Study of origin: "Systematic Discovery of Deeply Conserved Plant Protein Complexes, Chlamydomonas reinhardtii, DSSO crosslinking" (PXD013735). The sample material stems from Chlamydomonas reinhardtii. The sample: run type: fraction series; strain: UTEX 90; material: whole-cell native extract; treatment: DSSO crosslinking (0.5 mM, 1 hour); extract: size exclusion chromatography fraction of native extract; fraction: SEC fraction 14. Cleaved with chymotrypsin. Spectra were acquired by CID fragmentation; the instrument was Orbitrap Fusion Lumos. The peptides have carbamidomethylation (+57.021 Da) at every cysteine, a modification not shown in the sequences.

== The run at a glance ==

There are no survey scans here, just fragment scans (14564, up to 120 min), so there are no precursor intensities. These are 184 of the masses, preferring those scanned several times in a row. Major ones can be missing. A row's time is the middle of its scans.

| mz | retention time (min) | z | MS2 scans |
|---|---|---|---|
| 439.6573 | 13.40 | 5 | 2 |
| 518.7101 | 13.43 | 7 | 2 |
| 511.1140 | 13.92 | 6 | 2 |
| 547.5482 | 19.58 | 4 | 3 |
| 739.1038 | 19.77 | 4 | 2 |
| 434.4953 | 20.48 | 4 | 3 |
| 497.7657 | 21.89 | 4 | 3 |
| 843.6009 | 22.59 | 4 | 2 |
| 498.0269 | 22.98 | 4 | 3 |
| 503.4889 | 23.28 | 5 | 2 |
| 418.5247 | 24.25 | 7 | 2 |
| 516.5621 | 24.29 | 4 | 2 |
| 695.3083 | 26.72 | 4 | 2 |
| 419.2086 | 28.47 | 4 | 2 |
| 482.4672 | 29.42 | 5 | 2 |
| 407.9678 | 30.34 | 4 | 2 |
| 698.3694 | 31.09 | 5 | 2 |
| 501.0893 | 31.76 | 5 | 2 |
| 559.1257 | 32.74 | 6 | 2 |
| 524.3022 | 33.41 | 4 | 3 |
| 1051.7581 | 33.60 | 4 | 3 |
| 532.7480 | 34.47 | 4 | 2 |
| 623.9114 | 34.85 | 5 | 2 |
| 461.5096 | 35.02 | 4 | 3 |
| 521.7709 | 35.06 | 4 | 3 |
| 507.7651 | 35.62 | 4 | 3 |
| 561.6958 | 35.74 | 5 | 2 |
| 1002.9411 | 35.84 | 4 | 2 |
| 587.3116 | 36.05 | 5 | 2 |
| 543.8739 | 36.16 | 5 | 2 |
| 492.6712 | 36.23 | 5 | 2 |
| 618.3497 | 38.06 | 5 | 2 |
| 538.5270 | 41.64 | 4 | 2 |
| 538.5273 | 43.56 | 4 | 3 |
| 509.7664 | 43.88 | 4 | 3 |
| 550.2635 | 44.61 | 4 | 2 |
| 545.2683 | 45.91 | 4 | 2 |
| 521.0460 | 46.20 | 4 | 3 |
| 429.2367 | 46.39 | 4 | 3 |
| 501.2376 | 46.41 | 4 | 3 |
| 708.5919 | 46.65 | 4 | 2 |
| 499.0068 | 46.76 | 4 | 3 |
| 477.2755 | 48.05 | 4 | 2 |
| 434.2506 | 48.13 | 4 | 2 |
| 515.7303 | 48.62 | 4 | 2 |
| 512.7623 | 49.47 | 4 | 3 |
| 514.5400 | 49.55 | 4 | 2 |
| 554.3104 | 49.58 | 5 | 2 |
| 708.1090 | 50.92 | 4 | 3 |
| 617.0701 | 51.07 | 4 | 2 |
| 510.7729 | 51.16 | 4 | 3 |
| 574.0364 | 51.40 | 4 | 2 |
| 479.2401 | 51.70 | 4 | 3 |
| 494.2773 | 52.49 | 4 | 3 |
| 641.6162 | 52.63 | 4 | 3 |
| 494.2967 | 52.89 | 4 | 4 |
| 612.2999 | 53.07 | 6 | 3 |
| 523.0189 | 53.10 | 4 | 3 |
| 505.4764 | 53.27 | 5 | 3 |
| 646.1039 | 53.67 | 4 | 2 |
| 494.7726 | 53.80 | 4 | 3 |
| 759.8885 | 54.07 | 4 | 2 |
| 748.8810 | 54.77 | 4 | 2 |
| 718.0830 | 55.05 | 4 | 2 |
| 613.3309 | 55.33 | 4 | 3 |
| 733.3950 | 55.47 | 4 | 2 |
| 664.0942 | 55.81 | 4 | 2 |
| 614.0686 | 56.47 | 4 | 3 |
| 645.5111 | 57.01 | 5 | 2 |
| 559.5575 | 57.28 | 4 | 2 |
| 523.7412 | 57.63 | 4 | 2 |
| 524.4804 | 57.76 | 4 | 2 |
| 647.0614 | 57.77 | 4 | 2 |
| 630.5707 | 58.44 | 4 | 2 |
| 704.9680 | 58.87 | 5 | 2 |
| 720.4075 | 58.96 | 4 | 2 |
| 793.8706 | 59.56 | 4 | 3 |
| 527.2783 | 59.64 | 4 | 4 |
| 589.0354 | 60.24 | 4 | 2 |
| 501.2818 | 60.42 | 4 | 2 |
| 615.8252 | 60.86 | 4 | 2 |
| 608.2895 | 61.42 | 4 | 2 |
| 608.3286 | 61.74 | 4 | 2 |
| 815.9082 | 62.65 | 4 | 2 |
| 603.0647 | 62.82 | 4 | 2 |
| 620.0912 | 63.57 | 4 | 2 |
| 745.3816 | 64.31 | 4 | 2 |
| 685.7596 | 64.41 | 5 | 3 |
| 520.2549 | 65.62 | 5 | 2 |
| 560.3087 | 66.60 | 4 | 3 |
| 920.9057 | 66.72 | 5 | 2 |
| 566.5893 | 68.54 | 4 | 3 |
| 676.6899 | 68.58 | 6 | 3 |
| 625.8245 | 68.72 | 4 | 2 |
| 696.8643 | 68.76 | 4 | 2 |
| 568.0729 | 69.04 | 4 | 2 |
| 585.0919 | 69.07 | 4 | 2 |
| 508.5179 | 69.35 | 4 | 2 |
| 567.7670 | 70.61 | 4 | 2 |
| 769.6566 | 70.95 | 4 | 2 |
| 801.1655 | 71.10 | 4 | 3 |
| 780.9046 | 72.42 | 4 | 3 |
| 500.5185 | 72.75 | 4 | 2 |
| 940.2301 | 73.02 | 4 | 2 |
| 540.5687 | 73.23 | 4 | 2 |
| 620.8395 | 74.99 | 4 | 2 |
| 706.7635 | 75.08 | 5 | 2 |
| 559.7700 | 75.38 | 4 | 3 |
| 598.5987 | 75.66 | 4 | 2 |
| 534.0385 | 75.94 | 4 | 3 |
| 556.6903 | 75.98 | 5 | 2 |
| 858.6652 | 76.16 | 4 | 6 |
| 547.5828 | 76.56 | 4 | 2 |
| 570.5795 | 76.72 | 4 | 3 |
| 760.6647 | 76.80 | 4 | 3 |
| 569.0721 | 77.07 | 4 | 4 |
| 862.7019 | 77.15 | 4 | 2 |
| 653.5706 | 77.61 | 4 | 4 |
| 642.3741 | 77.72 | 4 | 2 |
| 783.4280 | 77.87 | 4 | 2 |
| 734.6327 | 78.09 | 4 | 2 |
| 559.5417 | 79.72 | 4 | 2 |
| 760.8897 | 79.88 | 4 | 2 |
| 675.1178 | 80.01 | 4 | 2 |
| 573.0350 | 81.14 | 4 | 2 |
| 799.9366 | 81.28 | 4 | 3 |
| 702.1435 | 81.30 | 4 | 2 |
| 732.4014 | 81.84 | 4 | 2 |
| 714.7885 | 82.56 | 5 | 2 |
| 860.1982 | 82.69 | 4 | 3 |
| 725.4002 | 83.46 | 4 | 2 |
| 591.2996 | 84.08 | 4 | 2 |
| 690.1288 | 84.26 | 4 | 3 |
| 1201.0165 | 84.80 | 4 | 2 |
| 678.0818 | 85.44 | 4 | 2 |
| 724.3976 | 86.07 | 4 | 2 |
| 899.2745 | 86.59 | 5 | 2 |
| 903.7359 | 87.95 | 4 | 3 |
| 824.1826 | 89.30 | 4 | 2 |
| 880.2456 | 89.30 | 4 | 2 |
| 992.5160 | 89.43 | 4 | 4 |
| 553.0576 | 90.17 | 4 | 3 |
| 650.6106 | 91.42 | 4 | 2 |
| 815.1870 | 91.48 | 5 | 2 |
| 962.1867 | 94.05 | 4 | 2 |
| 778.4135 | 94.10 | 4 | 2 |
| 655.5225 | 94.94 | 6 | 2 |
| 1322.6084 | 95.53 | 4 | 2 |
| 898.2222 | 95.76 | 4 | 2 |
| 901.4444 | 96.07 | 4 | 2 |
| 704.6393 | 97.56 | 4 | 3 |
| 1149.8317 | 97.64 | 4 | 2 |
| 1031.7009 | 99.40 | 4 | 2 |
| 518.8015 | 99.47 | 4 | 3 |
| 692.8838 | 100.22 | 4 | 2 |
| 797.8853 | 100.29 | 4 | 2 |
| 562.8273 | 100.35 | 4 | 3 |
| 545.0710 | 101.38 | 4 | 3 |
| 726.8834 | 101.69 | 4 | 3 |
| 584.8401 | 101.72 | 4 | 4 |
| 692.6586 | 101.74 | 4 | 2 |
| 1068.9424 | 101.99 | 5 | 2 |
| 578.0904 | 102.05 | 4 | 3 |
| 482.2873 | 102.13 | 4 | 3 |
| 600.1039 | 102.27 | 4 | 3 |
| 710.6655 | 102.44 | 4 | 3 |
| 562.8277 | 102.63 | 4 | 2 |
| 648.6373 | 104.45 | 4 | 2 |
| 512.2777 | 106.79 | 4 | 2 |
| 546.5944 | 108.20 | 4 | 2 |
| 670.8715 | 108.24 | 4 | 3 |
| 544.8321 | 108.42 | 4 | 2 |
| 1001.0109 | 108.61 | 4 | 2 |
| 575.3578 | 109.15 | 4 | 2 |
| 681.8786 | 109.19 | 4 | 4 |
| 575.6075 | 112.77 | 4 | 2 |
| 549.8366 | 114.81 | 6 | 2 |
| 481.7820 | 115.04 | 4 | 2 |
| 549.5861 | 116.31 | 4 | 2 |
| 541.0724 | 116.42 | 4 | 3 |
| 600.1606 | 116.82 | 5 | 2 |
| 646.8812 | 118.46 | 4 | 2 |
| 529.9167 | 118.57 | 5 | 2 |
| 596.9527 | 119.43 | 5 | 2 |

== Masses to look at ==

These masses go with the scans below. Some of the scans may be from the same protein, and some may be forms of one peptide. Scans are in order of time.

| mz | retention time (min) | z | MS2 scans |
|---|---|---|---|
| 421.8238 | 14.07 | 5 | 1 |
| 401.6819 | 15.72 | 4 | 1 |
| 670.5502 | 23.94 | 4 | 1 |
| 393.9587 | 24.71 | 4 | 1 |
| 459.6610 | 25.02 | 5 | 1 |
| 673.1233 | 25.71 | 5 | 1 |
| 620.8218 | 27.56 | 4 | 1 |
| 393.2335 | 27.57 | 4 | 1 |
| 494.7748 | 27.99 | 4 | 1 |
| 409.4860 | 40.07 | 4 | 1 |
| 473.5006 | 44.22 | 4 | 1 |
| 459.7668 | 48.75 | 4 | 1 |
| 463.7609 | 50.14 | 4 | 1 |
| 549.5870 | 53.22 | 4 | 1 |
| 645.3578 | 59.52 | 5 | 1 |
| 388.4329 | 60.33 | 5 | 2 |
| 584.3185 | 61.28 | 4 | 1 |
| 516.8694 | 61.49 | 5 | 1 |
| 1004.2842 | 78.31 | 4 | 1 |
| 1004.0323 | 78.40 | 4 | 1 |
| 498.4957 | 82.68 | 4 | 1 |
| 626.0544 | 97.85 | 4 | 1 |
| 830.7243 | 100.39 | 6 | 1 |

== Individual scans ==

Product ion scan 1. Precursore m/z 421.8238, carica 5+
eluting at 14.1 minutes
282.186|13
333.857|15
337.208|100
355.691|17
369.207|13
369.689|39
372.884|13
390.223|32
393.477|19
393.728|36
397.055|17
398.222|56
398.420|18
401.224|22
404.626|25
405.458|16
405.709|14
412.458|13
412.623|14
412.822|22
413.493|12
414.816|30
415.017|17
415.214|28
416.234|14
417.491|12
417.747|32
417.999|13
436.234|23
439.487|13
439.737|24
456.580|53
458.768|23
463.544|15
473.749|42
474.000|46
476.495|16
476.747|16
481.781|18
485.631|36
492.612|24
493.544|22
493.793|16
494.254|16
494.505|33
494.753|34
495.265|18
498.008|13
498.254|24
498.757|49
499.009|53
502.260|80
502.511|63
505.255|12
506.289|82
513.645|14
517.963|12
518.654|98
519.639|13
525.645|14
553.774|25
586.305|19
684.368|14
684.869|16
Peak identities: y8++ (436.234) | y9+++ +K (333.857) | y11++ +GD (586.305) | y13++ +PV (684.368) | y13+++ (456.580) | b6++ (369.689) | b10++ (553.774) | y13++ isotope (684.869)
Best hit: VNHKCVPVGDKSSTHQKAL
Certainty: weak
From: Glucosamine/galactosamine-6-phosphate isomerase domain-containing protein (CHLRE_08g370650v5, A0A2K3DH97), if the peptide is right

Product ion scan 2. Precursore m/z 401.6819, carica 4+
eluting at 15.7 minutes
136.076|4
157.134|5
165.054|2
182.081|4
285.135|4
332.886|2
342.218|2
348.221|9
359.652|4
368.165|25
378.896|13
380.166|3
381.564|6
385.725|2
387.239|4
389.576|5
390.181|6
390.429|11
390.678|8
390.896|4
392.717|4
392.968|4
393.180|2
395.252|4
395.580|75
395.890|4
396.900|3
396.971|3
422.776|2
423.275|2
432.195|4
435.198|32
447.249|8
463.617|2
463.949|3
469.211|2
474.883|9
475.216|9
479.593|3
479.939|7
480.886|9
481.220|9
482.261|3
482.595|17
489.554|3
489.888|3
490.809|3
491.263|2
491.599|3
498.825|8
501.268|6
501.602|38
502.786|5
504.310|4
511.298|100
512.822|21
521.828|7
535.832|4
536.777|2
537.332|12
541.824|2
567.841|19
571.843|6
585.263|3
Peak identities: y1+ +Y (182.081) | y5++ (368.165) | y11+++ (489.554) | b2+ +HF (285.135) | b7++ (435.198) | b10+++ +CHK (432.195) | b11+++ +Q (474.883) | y5-NH3++ (359.652) | immonium Y (136.076) | b11+++ isotope (475.216) | y11+++ isotope (489.888)
Best hit: HFPRTDDCHKQY
Certainty: strong
From: Uncharacterized protein (CHLRE_10g421300v5, A0A2K3D970)

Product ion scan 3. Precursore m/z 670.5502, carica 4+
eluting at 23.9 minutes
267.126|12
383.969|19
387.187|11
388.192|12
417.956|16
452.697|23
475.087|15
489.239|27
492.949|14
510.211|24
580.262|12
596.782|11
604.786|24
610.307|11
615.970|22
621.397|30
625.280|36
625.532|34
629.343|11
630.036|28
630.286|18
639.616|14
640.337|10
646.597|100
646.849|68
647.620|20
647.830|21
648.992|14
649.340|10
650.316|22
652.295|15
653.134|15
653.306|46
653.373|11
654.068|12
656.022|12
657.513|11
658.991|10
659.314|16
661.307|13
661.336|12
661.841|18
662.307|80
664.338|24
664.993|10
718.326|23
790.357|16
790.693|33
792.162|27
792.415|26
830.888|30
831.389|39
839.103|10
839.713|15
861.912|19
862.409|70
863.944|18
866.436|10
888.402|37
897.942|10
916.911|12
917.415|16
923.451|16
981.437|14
Peak identities: y5+ (661.307) | y6+ +G (718.326) | y8++ +GE (452.697) | y9++ +D (510.211) | y19+++ (630.286) | b7+ (862.409) | b16++ (830.888) | b17++ +D (888.402) | b18++ +G (916.911) | b19++ +E (981.437) | b23+++ (790.357) | b6-H2O++ (387.187) | b23+++ isotope (790.693) | b16++ isotope (831.389) | b18++ isotope (917.415)
Best hit: VRNYEEAAAAREAGGDDGEGGRHEY
Certainty: strong
From: SAM domain-containing protein (CHLRE_01g004550v5, A0A2K3E531)

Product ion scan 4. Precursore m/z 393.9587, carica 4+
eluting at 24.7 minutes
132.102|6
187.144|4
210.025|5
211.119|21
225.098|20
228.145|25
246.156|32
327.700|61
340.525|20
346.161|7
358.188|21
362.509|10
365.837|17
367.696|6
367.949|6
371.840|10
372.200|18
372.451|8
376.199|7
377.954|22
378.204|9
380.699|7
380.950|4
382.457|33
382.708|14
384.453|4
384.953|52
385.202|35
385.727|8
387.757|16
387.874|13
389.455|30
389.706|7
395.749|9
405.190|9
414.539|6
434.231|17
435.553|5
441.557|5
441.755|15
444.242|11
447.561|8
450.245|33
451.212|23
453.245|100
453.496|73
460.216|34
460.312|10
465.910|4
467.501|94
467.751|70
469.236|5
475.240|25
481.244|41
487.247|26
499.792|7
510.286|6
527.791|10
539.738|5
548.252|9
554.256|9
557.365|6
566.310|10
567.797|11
Peak identities: y1+ +L (132.102) | y4+ +KVT (460.312) | y6++ +GH (327.700) | y8++ +LD (441.755) | y9++ +H (510.286) | y9+++ (340.525) | y10++ +D (567.797) | y12+++ +TI (450.245) | y13++++ +H (372.200) | b2+ +SH (225.098) | b5+ +TID (554.256) | b6++ +H (346.161) | b8++ +LD (460.216) | b10+++ +GH (371.840) | b11+++ +K (414.539) | b12+++ +V (447.561) | b13+++ +T (481.244) | b8-H2O++ (451.212) | b10-H2O++ (548.252) | p-H2O++++ (389.455) | p-NH3++++ (389.706) | y13++++ isotope (372.451)
Best hit: SHTIDHLDGHKVTL
Certainty: very strong
From: Uncharacterized protein (CHLRE_07g320150v5, A8I6Y0)

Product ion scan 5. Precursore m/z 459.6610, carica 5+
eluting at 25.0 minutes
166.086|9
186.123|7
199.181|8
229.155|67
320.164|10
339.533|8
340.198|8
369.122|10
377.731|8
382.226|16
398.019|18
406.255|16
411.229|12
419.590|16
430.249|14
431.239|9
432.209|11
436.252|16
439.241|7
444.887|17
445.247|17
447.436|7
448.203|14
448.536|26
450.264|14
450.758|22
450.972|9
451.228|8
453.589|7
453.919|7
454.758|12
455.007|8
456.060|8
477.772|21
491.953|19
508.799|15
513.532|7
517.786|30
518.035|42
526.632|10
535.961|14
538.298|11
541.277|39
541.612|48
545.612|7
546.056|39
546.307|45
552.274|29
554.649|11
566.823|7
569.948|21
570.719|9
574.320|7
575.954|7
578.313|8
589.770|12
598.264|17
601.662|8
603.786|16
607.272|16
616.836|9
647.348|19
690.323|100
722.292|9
Peak identities: y4+ (538.298) | y6++ +PK (382.226) | y9++ +PGV (508.799) | y9+++ (339.533) | y11++ +ES (616.836) | y13+++ +LK (491.953) | y16+++ +AEE (601.662) | y17+++ +H (647.348) | b7++ (411.229) | a2+ (199.181) | p-H2O^5 (456.060)
Best hit: IIKHAEELKESPGVPKVRTY
Certainty: moderate
From: Biotin carboxylase (CHLRE_08g359350v5, A0A2K3DGE7), if the peptide is right

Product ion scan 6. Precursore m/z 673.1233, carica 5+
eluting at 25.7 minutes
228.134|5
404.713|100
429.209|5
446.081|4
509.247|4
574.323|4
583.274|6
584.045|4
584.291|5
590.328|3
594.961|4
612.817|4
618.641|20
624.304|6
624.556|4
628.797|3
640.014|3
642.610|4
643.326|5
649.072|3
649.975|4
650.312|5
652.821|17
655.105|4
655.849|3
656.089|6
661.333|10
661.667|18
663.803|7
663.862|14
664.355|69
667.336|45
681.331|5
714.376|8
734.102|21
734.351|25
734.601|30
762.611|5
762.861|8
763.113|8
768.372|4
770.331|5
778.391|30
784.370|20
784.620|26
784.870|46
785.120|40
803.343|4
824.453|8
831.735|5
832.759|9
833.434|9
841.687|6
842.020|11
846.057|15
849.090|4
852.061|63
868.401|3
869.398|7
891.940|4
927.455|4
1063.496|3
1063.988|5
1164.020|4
Peak identities: y5+ (583.274) | y7++ +PK (404.713) | y21+++ (778.391) | y22+++ +C (831.735) | b2+ +VQ (228.134) | b4+ +SN (429.209) | b7+ +PDE (770.331) | b8+ +V (869.398) | b23+++ (852.061)
Best hit: VQSNPDEVCPAGWKPGDKTM[Oxidation]KPDPKGSKEY
Certainty: strong
From: Peroxiredoxin (thioredoxin peroxidase, Q9FE86)

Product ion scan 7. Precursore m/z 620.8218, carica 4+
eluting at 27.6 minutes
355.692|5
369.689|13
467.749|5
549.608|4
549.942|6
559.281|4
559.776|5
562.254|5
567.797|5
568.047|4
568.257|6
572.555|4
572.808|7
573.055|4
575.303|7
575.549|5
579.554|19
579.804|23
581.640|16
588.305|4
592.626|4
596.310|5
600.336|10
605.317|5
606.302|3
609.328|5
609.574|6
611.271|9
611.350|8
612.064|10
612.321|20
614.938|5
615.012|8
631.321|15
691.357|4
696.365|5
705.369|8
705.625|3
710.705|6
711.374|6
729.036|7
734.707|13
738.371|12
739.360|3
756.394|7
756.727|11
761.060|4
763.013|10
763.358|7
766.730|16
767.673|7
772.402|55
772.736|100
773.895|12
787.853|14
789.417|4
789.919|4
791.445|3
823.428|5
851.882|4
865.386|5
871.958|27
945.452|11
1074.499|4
Peak identities: y14++ (773.895) | y15++ +V (823.428) | y16++ +P (871.958) | y16+++ (581.640) | y19+++ +KCV (710.705) | y20+++ +H (756.394) | b6+ (738.371) | b6++ (369.689) | b8++ +PV (467.749) | b15+++ (549.608) | b19+++ (696.365) | b20+++ +D (734.707) | b21+++ +L (772.402) | b15+++ isotope (549.942) | y20+++ isotope (756.727) | b21+++ isotope (772.736)
Best hit: VNHKCVPVGDKSSTHQKALDLF
Certainty: strong
From: Glucosamine/galactosamine-6-phosphate isomerase domain-containing protein (CHLRE_08g370650v5, A0A2K3DH97)

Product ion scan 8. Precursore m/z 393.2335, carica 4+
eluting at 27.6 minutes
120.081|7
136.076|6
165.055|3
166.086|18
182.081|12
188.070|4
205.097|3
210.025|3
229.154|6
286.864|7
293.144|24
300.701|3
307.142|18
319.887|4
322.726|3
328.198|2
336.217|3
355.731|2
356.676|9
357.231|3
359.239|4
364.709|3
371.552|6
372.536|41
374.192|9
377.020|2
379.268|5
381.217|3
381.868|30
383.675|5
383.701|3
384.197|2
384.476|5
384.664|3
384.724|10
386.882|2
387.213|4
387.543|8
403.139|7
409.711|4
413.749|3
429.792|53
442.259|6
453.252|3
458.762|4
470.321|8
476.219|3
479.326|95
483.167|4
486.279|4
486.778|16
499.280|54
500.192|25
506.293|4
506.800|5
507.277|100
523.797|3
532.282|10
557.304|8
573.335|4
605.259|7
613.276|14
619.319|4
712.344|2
Peak identities: y6++ (322.726) | y7++ +I (379.268) | y8++ +T (429.792) | y8+++ (286.864) | y9++ +V (479.326) | y9+++ (319.887) | b3+ +CNQ (403.139) | b4+ +P (500.192) | b5+ +L (613.276) | b6+ +V (712.344) | y9-H2O++ (470.321) | b4-NH3+ (483.167)
Best hit: CNQPLVTIAKGKKL
Certainty: strong
From: Ferroxidase-like protein (FOX1, Q8LL91)

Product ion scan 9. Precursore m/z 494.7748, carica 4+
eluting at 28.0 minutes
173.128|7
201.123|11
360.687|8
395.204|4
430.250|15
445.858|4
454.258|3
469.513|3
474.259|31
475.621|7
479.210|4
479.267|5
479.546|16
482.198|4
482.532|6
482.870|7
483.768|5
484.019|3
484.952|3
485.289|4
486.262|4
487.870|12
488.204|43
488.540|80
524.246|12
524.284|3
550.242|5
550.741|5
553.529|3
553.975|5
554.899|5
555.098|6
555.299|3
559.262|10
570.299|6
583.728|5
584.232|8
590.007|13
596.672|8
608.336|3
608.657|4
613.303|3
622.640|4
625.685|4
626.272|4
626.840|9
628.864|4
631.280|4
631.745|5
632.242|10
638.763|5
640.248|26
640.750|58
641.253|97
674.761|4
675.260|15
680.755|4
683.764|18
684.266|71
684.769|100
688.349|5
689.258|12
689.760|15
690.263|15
Peak identities: y3+ +GRY (395.204) | y4+ +E (524.246) | y6++ +PV (360.687) | y10++ (524.284) | y12+++ +LK (430.250) | y15+++ +LEE (553.975) | y16+++ +K (596.672) | y17+++ +S (625.685) | y17++++ (469.513) | b6+ (688.349) | b12++ (628.864) | b14+++ +PV (484.952) | b14+++ isotope (485.289)
Best hit: TSKLEELKAKGAPVEGRY
Certainty: strong
From: Uncharacterized protein (CHLRE_16g677000v5, A0A2K3CVB0)

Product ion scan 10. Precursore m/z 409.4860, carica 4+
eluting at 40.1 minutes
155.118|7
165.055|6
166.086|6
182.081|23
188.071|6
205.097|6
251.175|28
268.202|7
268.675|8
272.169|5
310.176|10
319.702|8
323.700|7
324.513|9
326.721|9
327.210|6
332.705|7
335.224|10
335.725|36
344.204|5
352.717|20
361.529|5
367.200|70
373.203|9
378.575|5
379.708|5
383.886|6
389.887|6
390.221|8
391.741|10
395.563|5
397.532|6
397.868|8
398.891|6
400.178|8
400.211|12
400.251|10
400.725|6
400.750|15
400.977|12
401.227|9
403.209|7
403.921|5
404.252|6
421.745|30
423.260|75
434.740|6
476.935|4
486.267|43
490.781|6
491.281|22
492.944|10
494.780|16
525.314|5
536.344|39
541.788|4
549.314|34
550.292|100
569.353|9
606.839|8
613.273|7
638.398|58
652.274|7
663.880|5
Peak identities: y1+ +Y (182.081) | y2+ +K (310.176) | y3+ +I (423.260) | y4+ +L (536.344) | y4++ (268.675) | y5++ +Q (332.705) | b7++ (421.745) | b8++ +E (486.267) | b8+++ (324.513) | b9++ +Q (550.292) | b9+++ (367.200) | b10++ +L (606.839) | b9-NH3++ (541.788)
Best hit: LRERSTVEQLIKY
Certainty: very strong
From: Uncharacterized protein (CHLRE_12g484150v5, A0A2K3D1N3)

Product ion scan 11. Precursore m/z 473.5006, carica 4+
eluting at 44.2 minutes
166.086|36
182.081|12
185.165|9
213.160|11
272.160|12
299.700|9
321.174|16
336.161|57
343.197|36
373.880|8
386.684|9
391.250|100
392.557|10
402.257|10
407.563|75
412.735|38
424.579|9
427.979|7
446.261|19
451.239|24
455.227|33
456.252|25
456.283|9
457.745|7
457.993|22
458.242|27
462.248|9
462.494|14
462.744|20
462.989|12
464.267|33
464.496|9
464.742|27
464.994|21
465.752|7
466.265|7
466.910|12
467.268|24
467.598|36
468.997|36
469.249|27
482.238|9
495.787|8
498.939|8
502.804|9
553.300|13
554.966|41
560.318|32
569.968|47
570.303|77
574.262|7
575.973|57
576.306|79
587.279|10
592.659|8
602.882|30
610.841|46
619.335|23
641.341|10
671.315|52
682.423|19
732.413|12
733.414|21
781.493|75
Peak identities: y1+ +F (166.086) | y5+ (574.262) | y6+ +P (671.315) | y6++ (336.161) | y7++ +T (386.684) | b7++ (446.261) | b8++ +I (502.804) | b9++ +D (560.318) | b9+++ (373.880) | b10++ +T (610.841) | b10+++ (407.563) | b15+++ (575.973) | p-H2O++++ (468.997) | p-NH3++++ (469.249) | b15+++ isotope (576.306)
Best hit: KEHRINIIDTPGHVDF
Certainty: strong
From: Elongation factor G, chloroplastic (CHLRE_02g076250v5, A0A2K3E076)

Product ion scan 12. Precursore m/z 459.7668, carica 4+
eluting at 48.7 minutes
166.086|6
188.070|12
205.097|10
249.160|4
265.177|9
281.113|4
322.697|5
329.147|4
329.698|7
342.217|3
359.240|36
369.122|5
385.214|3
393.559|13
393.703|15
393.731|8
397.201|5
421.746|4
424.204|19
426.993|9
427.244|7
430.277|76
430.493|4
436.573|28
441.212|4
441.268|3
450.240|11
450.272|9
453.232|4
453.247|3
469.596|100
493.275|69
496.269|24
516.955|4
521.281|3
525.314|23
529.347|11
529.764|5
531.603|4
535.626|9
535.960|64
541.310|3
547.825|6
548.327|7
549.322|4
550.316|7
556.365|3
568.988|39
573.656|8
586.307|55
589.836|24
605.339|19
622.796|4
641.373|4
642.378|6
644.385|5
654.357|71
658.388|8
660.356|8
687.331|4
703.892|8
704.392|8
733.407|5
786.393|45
Peak identities: y3+ +ARL (359.240) | y4+ +A (430.277) | y5+ +V (529.347) | y5++ (265.177) | y6+ +E (658.388) | y6++ (329.698) | y14++ (733.407) | b10++ (525.314) | b11++ +E (589.836) | b11+++ (393.559) | b12++ +E (654.357) | b12+++ (436.573) | b13++ +V (703.892) | b13+++ (469.596) | b14+++ +A (493.275) | b15+++ +A (516.955) | b16+++ +R (568.988) | y3-NH3+ (342.217) | y7-H2O++ (385.214) | b13++ isotope (704.392)
Best hit: TRLPARGTPVEEVAARL
Certainty: very strong
From: sphinganine-1-phosphate aldolase (CHLRE_03g155051v5, A0A2K3DVY2)

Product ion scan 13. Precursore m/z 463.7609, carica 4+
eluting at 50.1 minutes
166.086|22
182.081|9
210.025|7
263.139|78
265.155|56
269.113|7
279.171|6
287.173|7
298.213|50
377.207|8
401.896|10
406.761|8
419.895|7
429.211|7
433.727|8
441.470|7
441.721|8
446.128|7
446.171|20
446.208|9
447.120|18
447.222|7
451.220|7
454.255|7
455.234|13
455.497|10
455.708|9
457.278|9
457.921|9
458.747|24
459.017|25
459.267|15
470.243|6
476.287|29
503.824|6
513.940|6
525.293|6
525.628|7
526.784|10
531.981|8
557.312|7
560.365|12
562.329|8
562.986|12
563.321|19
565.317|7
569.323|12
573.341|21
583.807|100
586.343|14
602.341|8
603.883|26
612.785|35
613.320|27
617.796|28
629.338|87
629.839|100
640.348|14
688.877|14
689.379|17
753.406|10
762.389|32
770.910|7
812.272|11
Peak identities: y1+ +F (166.086) | y2+ +L (279.171) | y7++ (470.243) | y8++ +L (526.784) | y9++ +N (583.807) | y10++ +L (640.348) | y11++ +P (688.877) | y12+++ +Y (513.940) | b4+ (476.287) | b5+ +P (573.341) | b5++ (287.173) | b8++ +LNL (457.278) | b13+++ (525.293) | b14+++ +L (562.986) | b13+++ isotope (525.628) | b14+++ isotope (563.321) | y11++ isotope (689.379)
Best hit: KAIYPLNLHERTHLF
Certainty: very strong
From: Eukaryotic translation initiation factor 3 subunit L (CHLRE_17g697450v5, A0A2K3CNQ0)

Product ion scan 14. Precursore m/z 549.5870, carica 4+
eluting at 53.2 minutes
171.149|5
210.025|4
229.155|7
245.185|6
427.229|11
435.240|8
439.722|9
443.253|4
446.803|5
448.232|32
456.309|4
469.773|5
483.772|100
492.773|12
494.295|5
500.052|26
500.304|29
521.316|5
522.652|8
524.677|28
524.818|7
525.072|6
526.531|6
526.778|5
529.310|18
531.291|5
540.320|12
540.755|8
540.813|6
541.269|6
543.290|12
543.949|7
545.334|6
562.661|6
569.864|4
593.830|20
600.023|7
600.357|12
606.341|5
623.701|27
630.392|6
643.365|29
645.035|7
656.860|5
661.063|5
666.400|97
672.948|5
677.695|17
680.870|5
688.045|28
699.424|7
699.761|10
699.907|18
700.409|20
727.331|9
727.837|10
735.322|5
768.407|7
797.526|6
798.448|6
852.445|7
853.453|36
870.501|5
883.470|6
Peak identities: y6+ (630.392) | y10++ (529.310) | y11++ +E (593.830) | y12++ +V (643.365) | y13++ +L (699.907) | y17+++ (600.023) | y18+++ +A (623.701) | y19+++ +K (666.400) | y19++++ (500.052) | y20+++ +V (699.424) | y20++++ (524.818) | b8+ (797.526) | b11++ +LVE (569.864) | b15+++ (522.652) | b9-H2O++ (446.803) | a2+ (171.149) | p-NH3++++ (545.334) | y19++++ isotope (500.304) | y20++++ isotope (525.072) | y17+++ isotope (600.357) | y20+++ isotope (699.761) | y13++ isotope (700.409)
Best hit: VVKAIGTKLVEGRVDSVRGVL
Certainty: strong
From: Uncharacterized protein (CHLRE_09g417200v5, A8J538)

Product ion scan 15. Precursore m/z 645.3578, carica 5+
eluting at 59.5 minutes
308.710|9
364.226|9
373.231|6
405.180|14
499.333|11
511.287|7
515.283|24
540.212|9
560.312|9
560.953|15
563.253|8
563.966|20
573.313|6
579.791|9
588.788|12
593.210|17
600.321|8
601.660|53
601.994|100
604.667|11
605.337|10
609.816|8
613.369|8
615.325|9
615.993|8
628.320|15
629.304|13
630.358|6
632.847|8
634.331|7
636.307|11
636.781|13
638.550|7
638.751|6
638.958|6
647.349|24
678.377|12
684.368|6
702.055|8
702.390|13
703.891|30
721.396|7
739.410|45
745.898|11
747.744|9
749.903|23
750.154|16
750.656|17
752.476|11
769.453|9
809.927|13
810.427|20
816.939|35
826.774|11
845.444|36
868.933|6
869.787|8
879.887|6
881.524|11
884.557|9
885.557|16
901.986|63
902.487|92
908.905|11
Peak identities: y5++ (308.710) | y6++ +E (373.231) | y11++ (630.358) | y12++ +F (703.891) | y13++ +A (739.410) | y18+++ (678.377) | y19+++ +A (702.055) | y20+++ +H (747.744) | b10++ (560.312) | b15++ (816.939) | b23+++ (826.774) | b24+++ +E (869.787) | y6-H2O++ (364.226) | y9-NH3++ (515.283) | y19+++ isotope (702.390)
Best hit: IIDKEGVVQHATINNLAFGRSVDETKRVL
Certainty: strong
From: Peroxiredoxin (thioredoxin peroxidase, Q9FE86)

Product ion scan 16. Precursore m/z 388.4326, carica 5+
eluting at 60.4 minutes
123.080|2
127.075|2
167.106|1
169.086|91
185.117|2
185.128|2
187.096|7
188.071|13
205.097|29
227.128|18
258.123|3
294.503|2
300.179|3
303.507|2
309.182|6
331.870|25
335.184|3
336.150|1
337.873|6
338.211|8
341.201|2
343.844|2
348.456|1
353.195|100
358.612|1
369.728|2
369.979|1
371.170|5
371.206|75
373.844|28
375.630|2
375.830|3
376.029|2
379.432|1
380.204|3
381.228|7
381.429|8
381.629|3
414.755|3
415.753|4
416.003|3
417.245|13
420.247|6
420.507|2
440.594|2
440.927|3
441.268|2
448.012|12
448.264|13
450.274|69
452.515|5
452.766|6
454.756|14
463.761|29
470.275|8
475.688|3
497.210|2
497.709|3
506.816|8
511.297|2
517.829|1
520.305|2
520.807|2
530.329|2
Peak identities: y3+ +REL (417.245) | y4+ +I (530.329) | y7++ +RAA (414.755) | y8++ +A (450.274) | y9++ +L (506.816) | y9+++ (338.211) | b8++ (420.247) | b9++ +S (463.761) | b10++ +L (520.305) | b14+++ (470.275) | y8-H2O++ (441.268) | b9-H2O++ (454.756) | b10-H2O++ (511.297) | b10++ isotope (520.807)
Best hit: ADRLRIGGSLARAAIREL
Certainty: strong
From: 40S ribosomal protein S25 (CHLRE_08g382500v5, A8IZ36)

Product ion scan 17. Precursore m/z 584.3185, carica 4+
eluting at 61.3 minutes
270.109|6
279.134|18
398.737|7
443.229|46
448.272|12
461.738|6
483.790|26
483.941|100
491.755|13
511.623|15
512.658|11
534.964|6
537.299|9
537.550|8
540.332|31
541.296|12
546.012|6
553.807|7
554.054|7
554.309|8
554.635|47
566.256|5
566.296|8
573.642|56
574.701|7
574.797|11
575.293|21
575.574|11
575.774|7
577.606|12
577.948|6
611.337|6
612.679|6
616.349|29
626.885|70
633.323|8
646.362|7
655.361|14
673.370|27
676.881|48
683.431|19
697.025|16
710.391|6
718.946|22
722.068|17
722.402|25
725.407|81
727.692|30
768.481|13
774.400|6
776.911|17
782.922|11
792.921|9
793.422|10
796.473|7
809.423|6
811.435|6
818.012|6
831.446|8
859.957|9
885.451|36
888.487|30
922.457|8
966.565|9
Peak identities: y12++ (676.881) | y13++ +P (725.407) | y13+++ (483.941) | y14++ +D (782.922) | y15++ +P (831.446) | y15+++ (554.635) | y16++ +G (859.957) | y16+++ (573.642) | y17+++ +I (611.337) | b5+ (616.349) | b6+ +G (673.370) | b8+ +PD (885.451) | b8++ (443.229) | b9++ +P (491.755) | b6-H2O+ (655.361) | internal GPD (270.109)
Best hit: CKTIIGPDPPGLQRGNGRLVW
Certainty: strong
From: Uncharacterized protein (CHLRE_10g421300v5, A0A2K3D970)

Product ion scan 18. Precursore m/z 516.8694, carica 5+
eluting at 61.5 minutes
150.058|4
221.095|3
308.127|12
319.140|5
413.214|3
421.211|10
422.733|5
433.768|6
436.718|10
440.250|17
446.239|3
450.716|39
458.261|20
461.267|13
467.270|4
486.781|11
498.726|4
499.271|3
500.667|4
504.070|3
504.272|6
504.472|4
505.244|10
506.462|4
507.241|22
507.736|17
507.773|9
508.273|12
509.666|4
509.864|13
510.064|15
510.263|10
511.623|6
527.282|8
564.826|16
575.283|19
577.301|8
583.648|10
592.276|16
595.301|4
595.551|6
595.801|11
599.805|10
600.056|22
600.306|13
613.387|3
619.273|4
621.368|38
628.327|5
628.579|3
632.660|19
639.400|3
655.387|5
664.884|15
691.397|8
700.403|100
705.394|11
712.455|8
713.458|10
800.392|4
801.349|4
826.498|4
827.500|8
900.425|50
Peak identities: y12+++ (511.623) | y14+++ +TD (583.648) | y15+++ +M[Oxidation] (632.660) | p-CH4SO^5 (504.070) | p-CH4SO^5 isotope (504.272) | p-CH4SO^5 2nd isotope (504.472)
Best hit: ALRESQM[Oxidation]TDIQKQIREDVTRF
Certainty: weak
From: Thylakoid membrane protein (CHLRE_16g665250v5, A8JF87), if the peptide is right

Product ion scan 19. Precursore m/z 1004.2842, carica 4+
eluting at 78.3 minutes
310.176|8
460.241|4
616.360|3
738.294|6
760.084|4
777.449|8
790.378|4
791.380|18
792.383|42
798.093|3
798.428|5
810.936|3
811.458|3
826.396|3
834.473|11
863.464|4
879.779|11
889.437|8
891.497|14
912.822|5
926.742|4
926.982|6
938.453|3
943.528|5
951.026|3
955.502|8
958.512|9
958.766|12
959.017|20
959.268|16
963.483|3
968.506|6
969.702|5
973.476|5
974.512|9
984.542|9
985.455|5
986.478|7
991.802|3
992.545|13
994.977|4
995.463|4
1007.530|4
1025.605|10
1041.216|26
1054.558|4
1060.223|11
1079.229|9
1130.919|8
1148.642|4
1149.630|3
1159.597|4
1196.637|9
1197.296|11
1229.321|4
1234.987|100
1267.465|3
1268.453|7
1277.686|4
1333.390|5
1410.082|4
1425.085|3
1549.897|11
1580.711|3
Peak identities: y2+ +KY (310.176) | y7+ (777.449) | y8+ +G (834.473) | y9+ +G (891.497) | y10+ +T (992.545) | y12+ +GV (1148.642) | y13+ +E (1277.686) | y16++ +PVF (810.936) | b22++ (1196.637) | b22+++ (798.093) | b24+++ +PV (863.464) | b26+++ +FE (955.502) | b27+++ +G (974.512) | b28+++ +V (1007.530) | b29+++ +T (1041.216) | b30+++ +G (1060.223) | b31+++ +G (1079.229) | b34+++ +PGS (1159.597) | b35+++ +L (1197.296) | b36+++ +I (1234.987) | b22+++ isotope (798.428)
Best hit: ITGQRKDQSPGTRTEVPVVQVDPVFEGVTGGPGSLIKY with an M+2 precursor
Certainty: strong
From: Uncharacterized protein (CHLRE_12g517150v5, A8J6A7)

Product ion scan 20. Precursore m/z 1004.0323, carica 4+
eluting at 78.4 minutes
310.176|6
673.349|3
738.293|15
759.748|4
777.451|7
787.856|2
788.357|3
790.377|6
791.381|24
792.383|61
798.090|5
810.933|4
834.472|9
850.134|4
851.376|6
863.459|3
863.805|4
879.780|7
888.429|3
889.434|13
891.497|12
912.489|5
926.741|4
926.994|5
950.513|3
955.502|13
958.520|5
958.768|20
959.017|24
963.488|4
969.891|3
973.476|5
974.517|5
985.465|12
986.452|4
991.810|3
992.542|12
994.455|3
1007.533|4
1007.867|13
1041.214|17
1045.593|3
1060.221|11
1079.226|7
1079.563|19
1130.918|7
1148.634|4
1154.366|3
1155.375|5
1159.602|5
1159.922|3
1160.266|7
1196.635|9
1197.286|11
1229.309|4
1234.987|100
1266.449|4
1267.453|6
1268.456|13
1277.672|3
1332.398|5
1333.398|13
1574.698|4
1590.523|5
Peak identities: y2+ +KY (310.176) | y7+ (777.451) | y8+ +G (834.472) | y9+ +G (891.497) | y10+ +T (992.542) | y12+ +GV (1148.634) | y13+ +E (1277.672) | y16++ +PVF (810.933) | b21+++ (759.748) | b22++ +D (1196.635) | b22+++ (798.090) | b24+++ +PV (863.459) | b25+++ +F (912.489) | b26+++ +E (955.502) | b27+++ +G (974.517) | b28+++ +V (1007.533) | b29+++ +T (1041.214) | b30+++ +G (1060.221) | b31+++ +G (1079.226) | b34+++ +PGS (1159.602) | b35+++ +L (1197.286) | b36+++ +I (1234.987) | b28+++ isotope (1007.867) | b31+++ isotope (1079.563)
Best hit: ITGQRKDQSPGTRTEVPVVQVDPVFEGVTGGPGSLIKY with an M+1 precursor
Certainty: strong
From: Uncharacterized protein (CHLRE_12g517150v5, A8J6A7)

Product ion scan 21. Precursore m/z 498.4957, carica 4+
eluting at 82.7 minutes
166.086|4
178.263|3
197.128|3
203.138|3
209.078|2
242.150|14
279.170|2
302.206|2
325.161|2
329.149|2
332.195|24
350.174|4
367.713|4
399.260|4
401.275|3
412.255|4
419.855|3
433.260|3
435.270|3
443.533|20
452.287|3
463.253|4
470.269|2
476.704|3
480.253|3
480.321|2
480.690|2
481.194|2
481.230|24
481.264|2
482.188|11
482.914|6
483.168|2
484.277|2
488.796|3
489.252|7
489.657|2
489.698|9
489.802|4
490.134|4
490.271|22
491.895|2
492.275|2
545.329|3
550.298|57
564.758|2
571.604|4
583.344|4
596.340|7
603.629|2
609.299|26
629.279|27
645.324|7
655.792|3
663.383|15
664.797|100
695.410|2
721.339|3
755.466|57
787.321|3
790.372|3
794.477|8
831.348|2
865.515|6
Peak identities: y1+ +F (166.086) | y2+ +I (279.170) | y3+ +R (435.270) | y4+ +D (550.298) | y5+ +L (663.383) | y5++ (332.195) | y6++ +A (367.713) | b9++ (564.758) | b10++ +E (629.279) | b10+++ (419.855) | b11++ +A (664.797) | b11+++ (443.533) | b12++ +L (721.339) | b12+++ (481.230) | b14+++ +DR (571.604) | b15+++ +I (609.299) | b11-H2O++ (655.792)
Best hit: RYGDEQHLEEALDRIF
Certainty: strong
From: Thylakoid membrane protein (CHLRE_16g665250v5, A8JF87)

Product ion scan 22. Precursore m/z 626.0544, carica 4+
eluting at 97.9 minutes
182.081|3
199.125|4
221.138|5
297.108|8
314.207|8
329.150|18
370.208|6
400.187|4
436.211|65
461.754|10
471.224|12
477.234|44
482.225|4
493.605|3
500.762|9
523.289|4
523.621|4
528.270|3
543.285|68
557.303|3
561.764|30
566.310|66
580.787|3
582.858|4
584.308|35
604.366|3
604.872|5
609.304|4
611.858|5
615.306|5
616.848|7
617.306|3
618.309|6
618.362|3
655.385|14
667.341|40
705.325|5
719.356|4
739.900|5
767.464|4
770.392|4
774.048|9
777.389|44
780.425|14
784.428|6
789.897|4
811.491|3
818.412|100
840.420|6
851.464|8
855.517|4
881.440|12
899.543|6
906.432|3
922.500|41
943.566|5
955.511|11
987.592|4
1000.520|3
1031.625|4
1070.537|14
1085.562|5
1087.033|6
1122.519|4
Peak identities: y1+ +Y (182.081) | y2+ +F (329.150) | b17++ (784.428) | b23++ (1087.033) | b16-H2O++ (739.900)
Best hit: VVDARSDAVAAIAASVAANDM[Oxidation]TGFY
Certainty: weak
From: Uncharacterized protein (CHLRE_10g463370v5, A0A2K3DC16), if the peptide is right

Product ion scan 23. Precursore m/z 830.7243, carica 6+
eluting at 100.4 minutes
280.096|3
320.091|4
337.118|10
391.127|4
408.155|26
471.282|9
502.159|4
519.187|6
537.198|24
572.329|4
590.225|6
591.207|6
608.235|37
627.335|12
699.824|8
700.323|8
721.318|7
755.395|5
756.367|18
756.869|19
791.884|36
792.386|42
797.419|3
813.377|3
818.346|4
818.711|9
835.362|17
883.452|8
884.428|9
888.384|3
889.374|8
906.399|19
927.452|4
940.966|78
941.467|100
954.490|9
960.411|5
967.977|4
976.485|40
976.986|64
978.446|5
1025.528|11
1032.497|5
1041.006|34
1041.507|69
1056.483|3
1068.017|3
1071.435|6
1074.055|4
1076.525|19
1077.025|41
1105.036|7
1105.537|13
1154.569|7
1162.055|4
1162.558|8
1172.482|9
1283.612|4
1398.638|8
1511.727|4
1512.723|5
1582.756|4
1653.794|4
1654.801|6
Peak identities: none
Best hit: not identified

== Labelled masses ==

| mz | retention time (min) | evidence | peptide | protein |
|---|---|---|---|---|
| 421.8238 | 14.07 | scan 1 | VNHKCVPVGDKSSTHQKAL (uncertain) | Glucosamine/galactosamine-6-phosphate isomerase domain-containing protein (A0A2K3DH97), if the peptide is right |
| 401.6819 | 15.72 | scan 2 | HFPRTDDCHKQY | Uncharacterized protein (A0A2K3D970) |
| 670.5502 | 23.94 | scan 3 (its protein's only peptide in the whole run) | VRNYEEAAAAREAGGDDGEGGRHEY | SAM domain-containing protein (A0A2K3E531) (rests on one peptide) |
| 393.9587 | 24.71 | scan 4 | SHTIDHLDGHKVTL | Uncharacterized protein (A8I6Y0) |
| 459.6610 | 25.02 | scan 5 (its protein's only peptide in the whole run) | IIKHAEELKESPGVPKVRTY (uncertain) | Biotin carboxylase (A0A2K3DGE7), if the peptide is right (rests on one peptide) |
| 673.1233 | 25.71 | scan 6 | VQSNPDEVCPAGWKPGDKTM[Oxidation]KPDPKGSKEY | thioredoxin peroxidase |
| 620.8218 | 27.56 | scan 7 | VNHKCVPVGDKSSTHQKALDLF | Glucosamine/galactosamine-6-phosphate isomerase domain-containing protein (A0A2K3DH97) |
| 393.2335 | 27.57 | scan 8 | CNQPLVTIAKGKKL | FOX1 |
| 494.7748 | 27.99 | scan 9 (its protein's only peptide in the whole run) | TSKLEELKAKGAPVEGRY | Uncharacterized protein (A0A2K3CVB0) (rests on one peptide) |
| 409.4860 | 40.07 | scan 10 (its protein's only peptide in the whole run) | LRERSTVEQLIKY | Uncharacterized protein (A0A2K3D1N3) (rests on one peptide) |
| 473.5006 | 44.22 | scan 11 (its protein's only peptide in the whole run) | KEHRINIIDTPGHVDF | Elongation factor G, chloroplastic (A0A2K3E076) (rests on one peptide) |
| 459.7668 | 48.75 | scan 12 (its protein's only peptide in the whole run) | TRLPARGTPVEEVAARL | sphinganine-1-phosphate aldolase (A0A2K3DVY2) (rests on one peptide) |
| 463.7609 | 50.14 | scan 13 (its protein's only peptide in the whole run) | KAIYPLNLHERTHLF | Eukaryotic translation initiation factor 3 subunit L (A0A2K3CNQ0) (rests on one peptide) |
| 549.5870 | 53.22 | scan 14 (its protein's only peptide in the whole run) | VVKAIGTKLVEGRVDSVRGVL | Uncharacterized protein (A8J538) (rests on one peptide) |
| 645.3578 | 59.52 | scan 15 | IIDKEGVVQHATINNLAFGRSVDETKRVL | thioredoxin peroxidase |
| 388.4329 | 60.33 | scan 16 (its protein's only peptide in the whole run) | ADRLRIGGSLARAAIREL | 40S ribosomal protein S25 (A8IZ36) (rests on one peptide) |
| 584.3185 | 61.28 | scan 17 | CKTIIGPDPPGLQRGNGRLVW | Uncharacterized protein (A0A2K3D970) |
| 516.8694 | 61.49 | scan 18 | ALRESQM[Oxidation]TDIQKQIREDVTRF (uncertain) | Thylakoid membrane protein (A8JF87), if the peptide is right |
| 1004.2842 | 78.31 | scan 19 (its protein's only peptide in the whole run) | ITGQRKDQSPGTRTEVPVVQVDPVFEGVTGGPGSLIKY with an M+2 precursor | Uncharacterized protein (A8J6A7) (rests on one peptide) |
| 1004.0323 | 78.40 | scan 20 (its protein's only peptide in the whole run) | ITGQRKDQSPGTRTEVPVVQVDPVFEGVTGGPGSLIKY with an M+1 precursor | Uncharacterized protein (A8J6A7) (rests on one peptide) |
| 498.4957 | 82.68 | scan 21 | RYGDEQHLEEALDRIF | Thylakoid membrane protein (A8JF87) |
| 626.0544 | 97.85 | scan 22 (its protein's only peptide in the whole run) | VVDARSDAVAAIAASVAANDM[Oxidation]TGFY (uncertain) | Uncharacterized protein (A0A2K3DC16), if the peptide is right (rests on one peptide) |
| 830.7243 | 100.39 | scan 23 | unassigned | - |

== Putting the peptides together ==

- Scans 2 and 17: 2 peptides of Uncharacterized protein (CHLRE_10g421300v5, A0A2K3D970). These scans cover residues 217-237 and 319-330 of its 372 residues.
- Scans 6 and 15: 2 peptides of Peroxiredoxin (thioredoxin peroxidase, Q9FE86). These scans cover residues 168-196 and 202-231 of its 235 residues.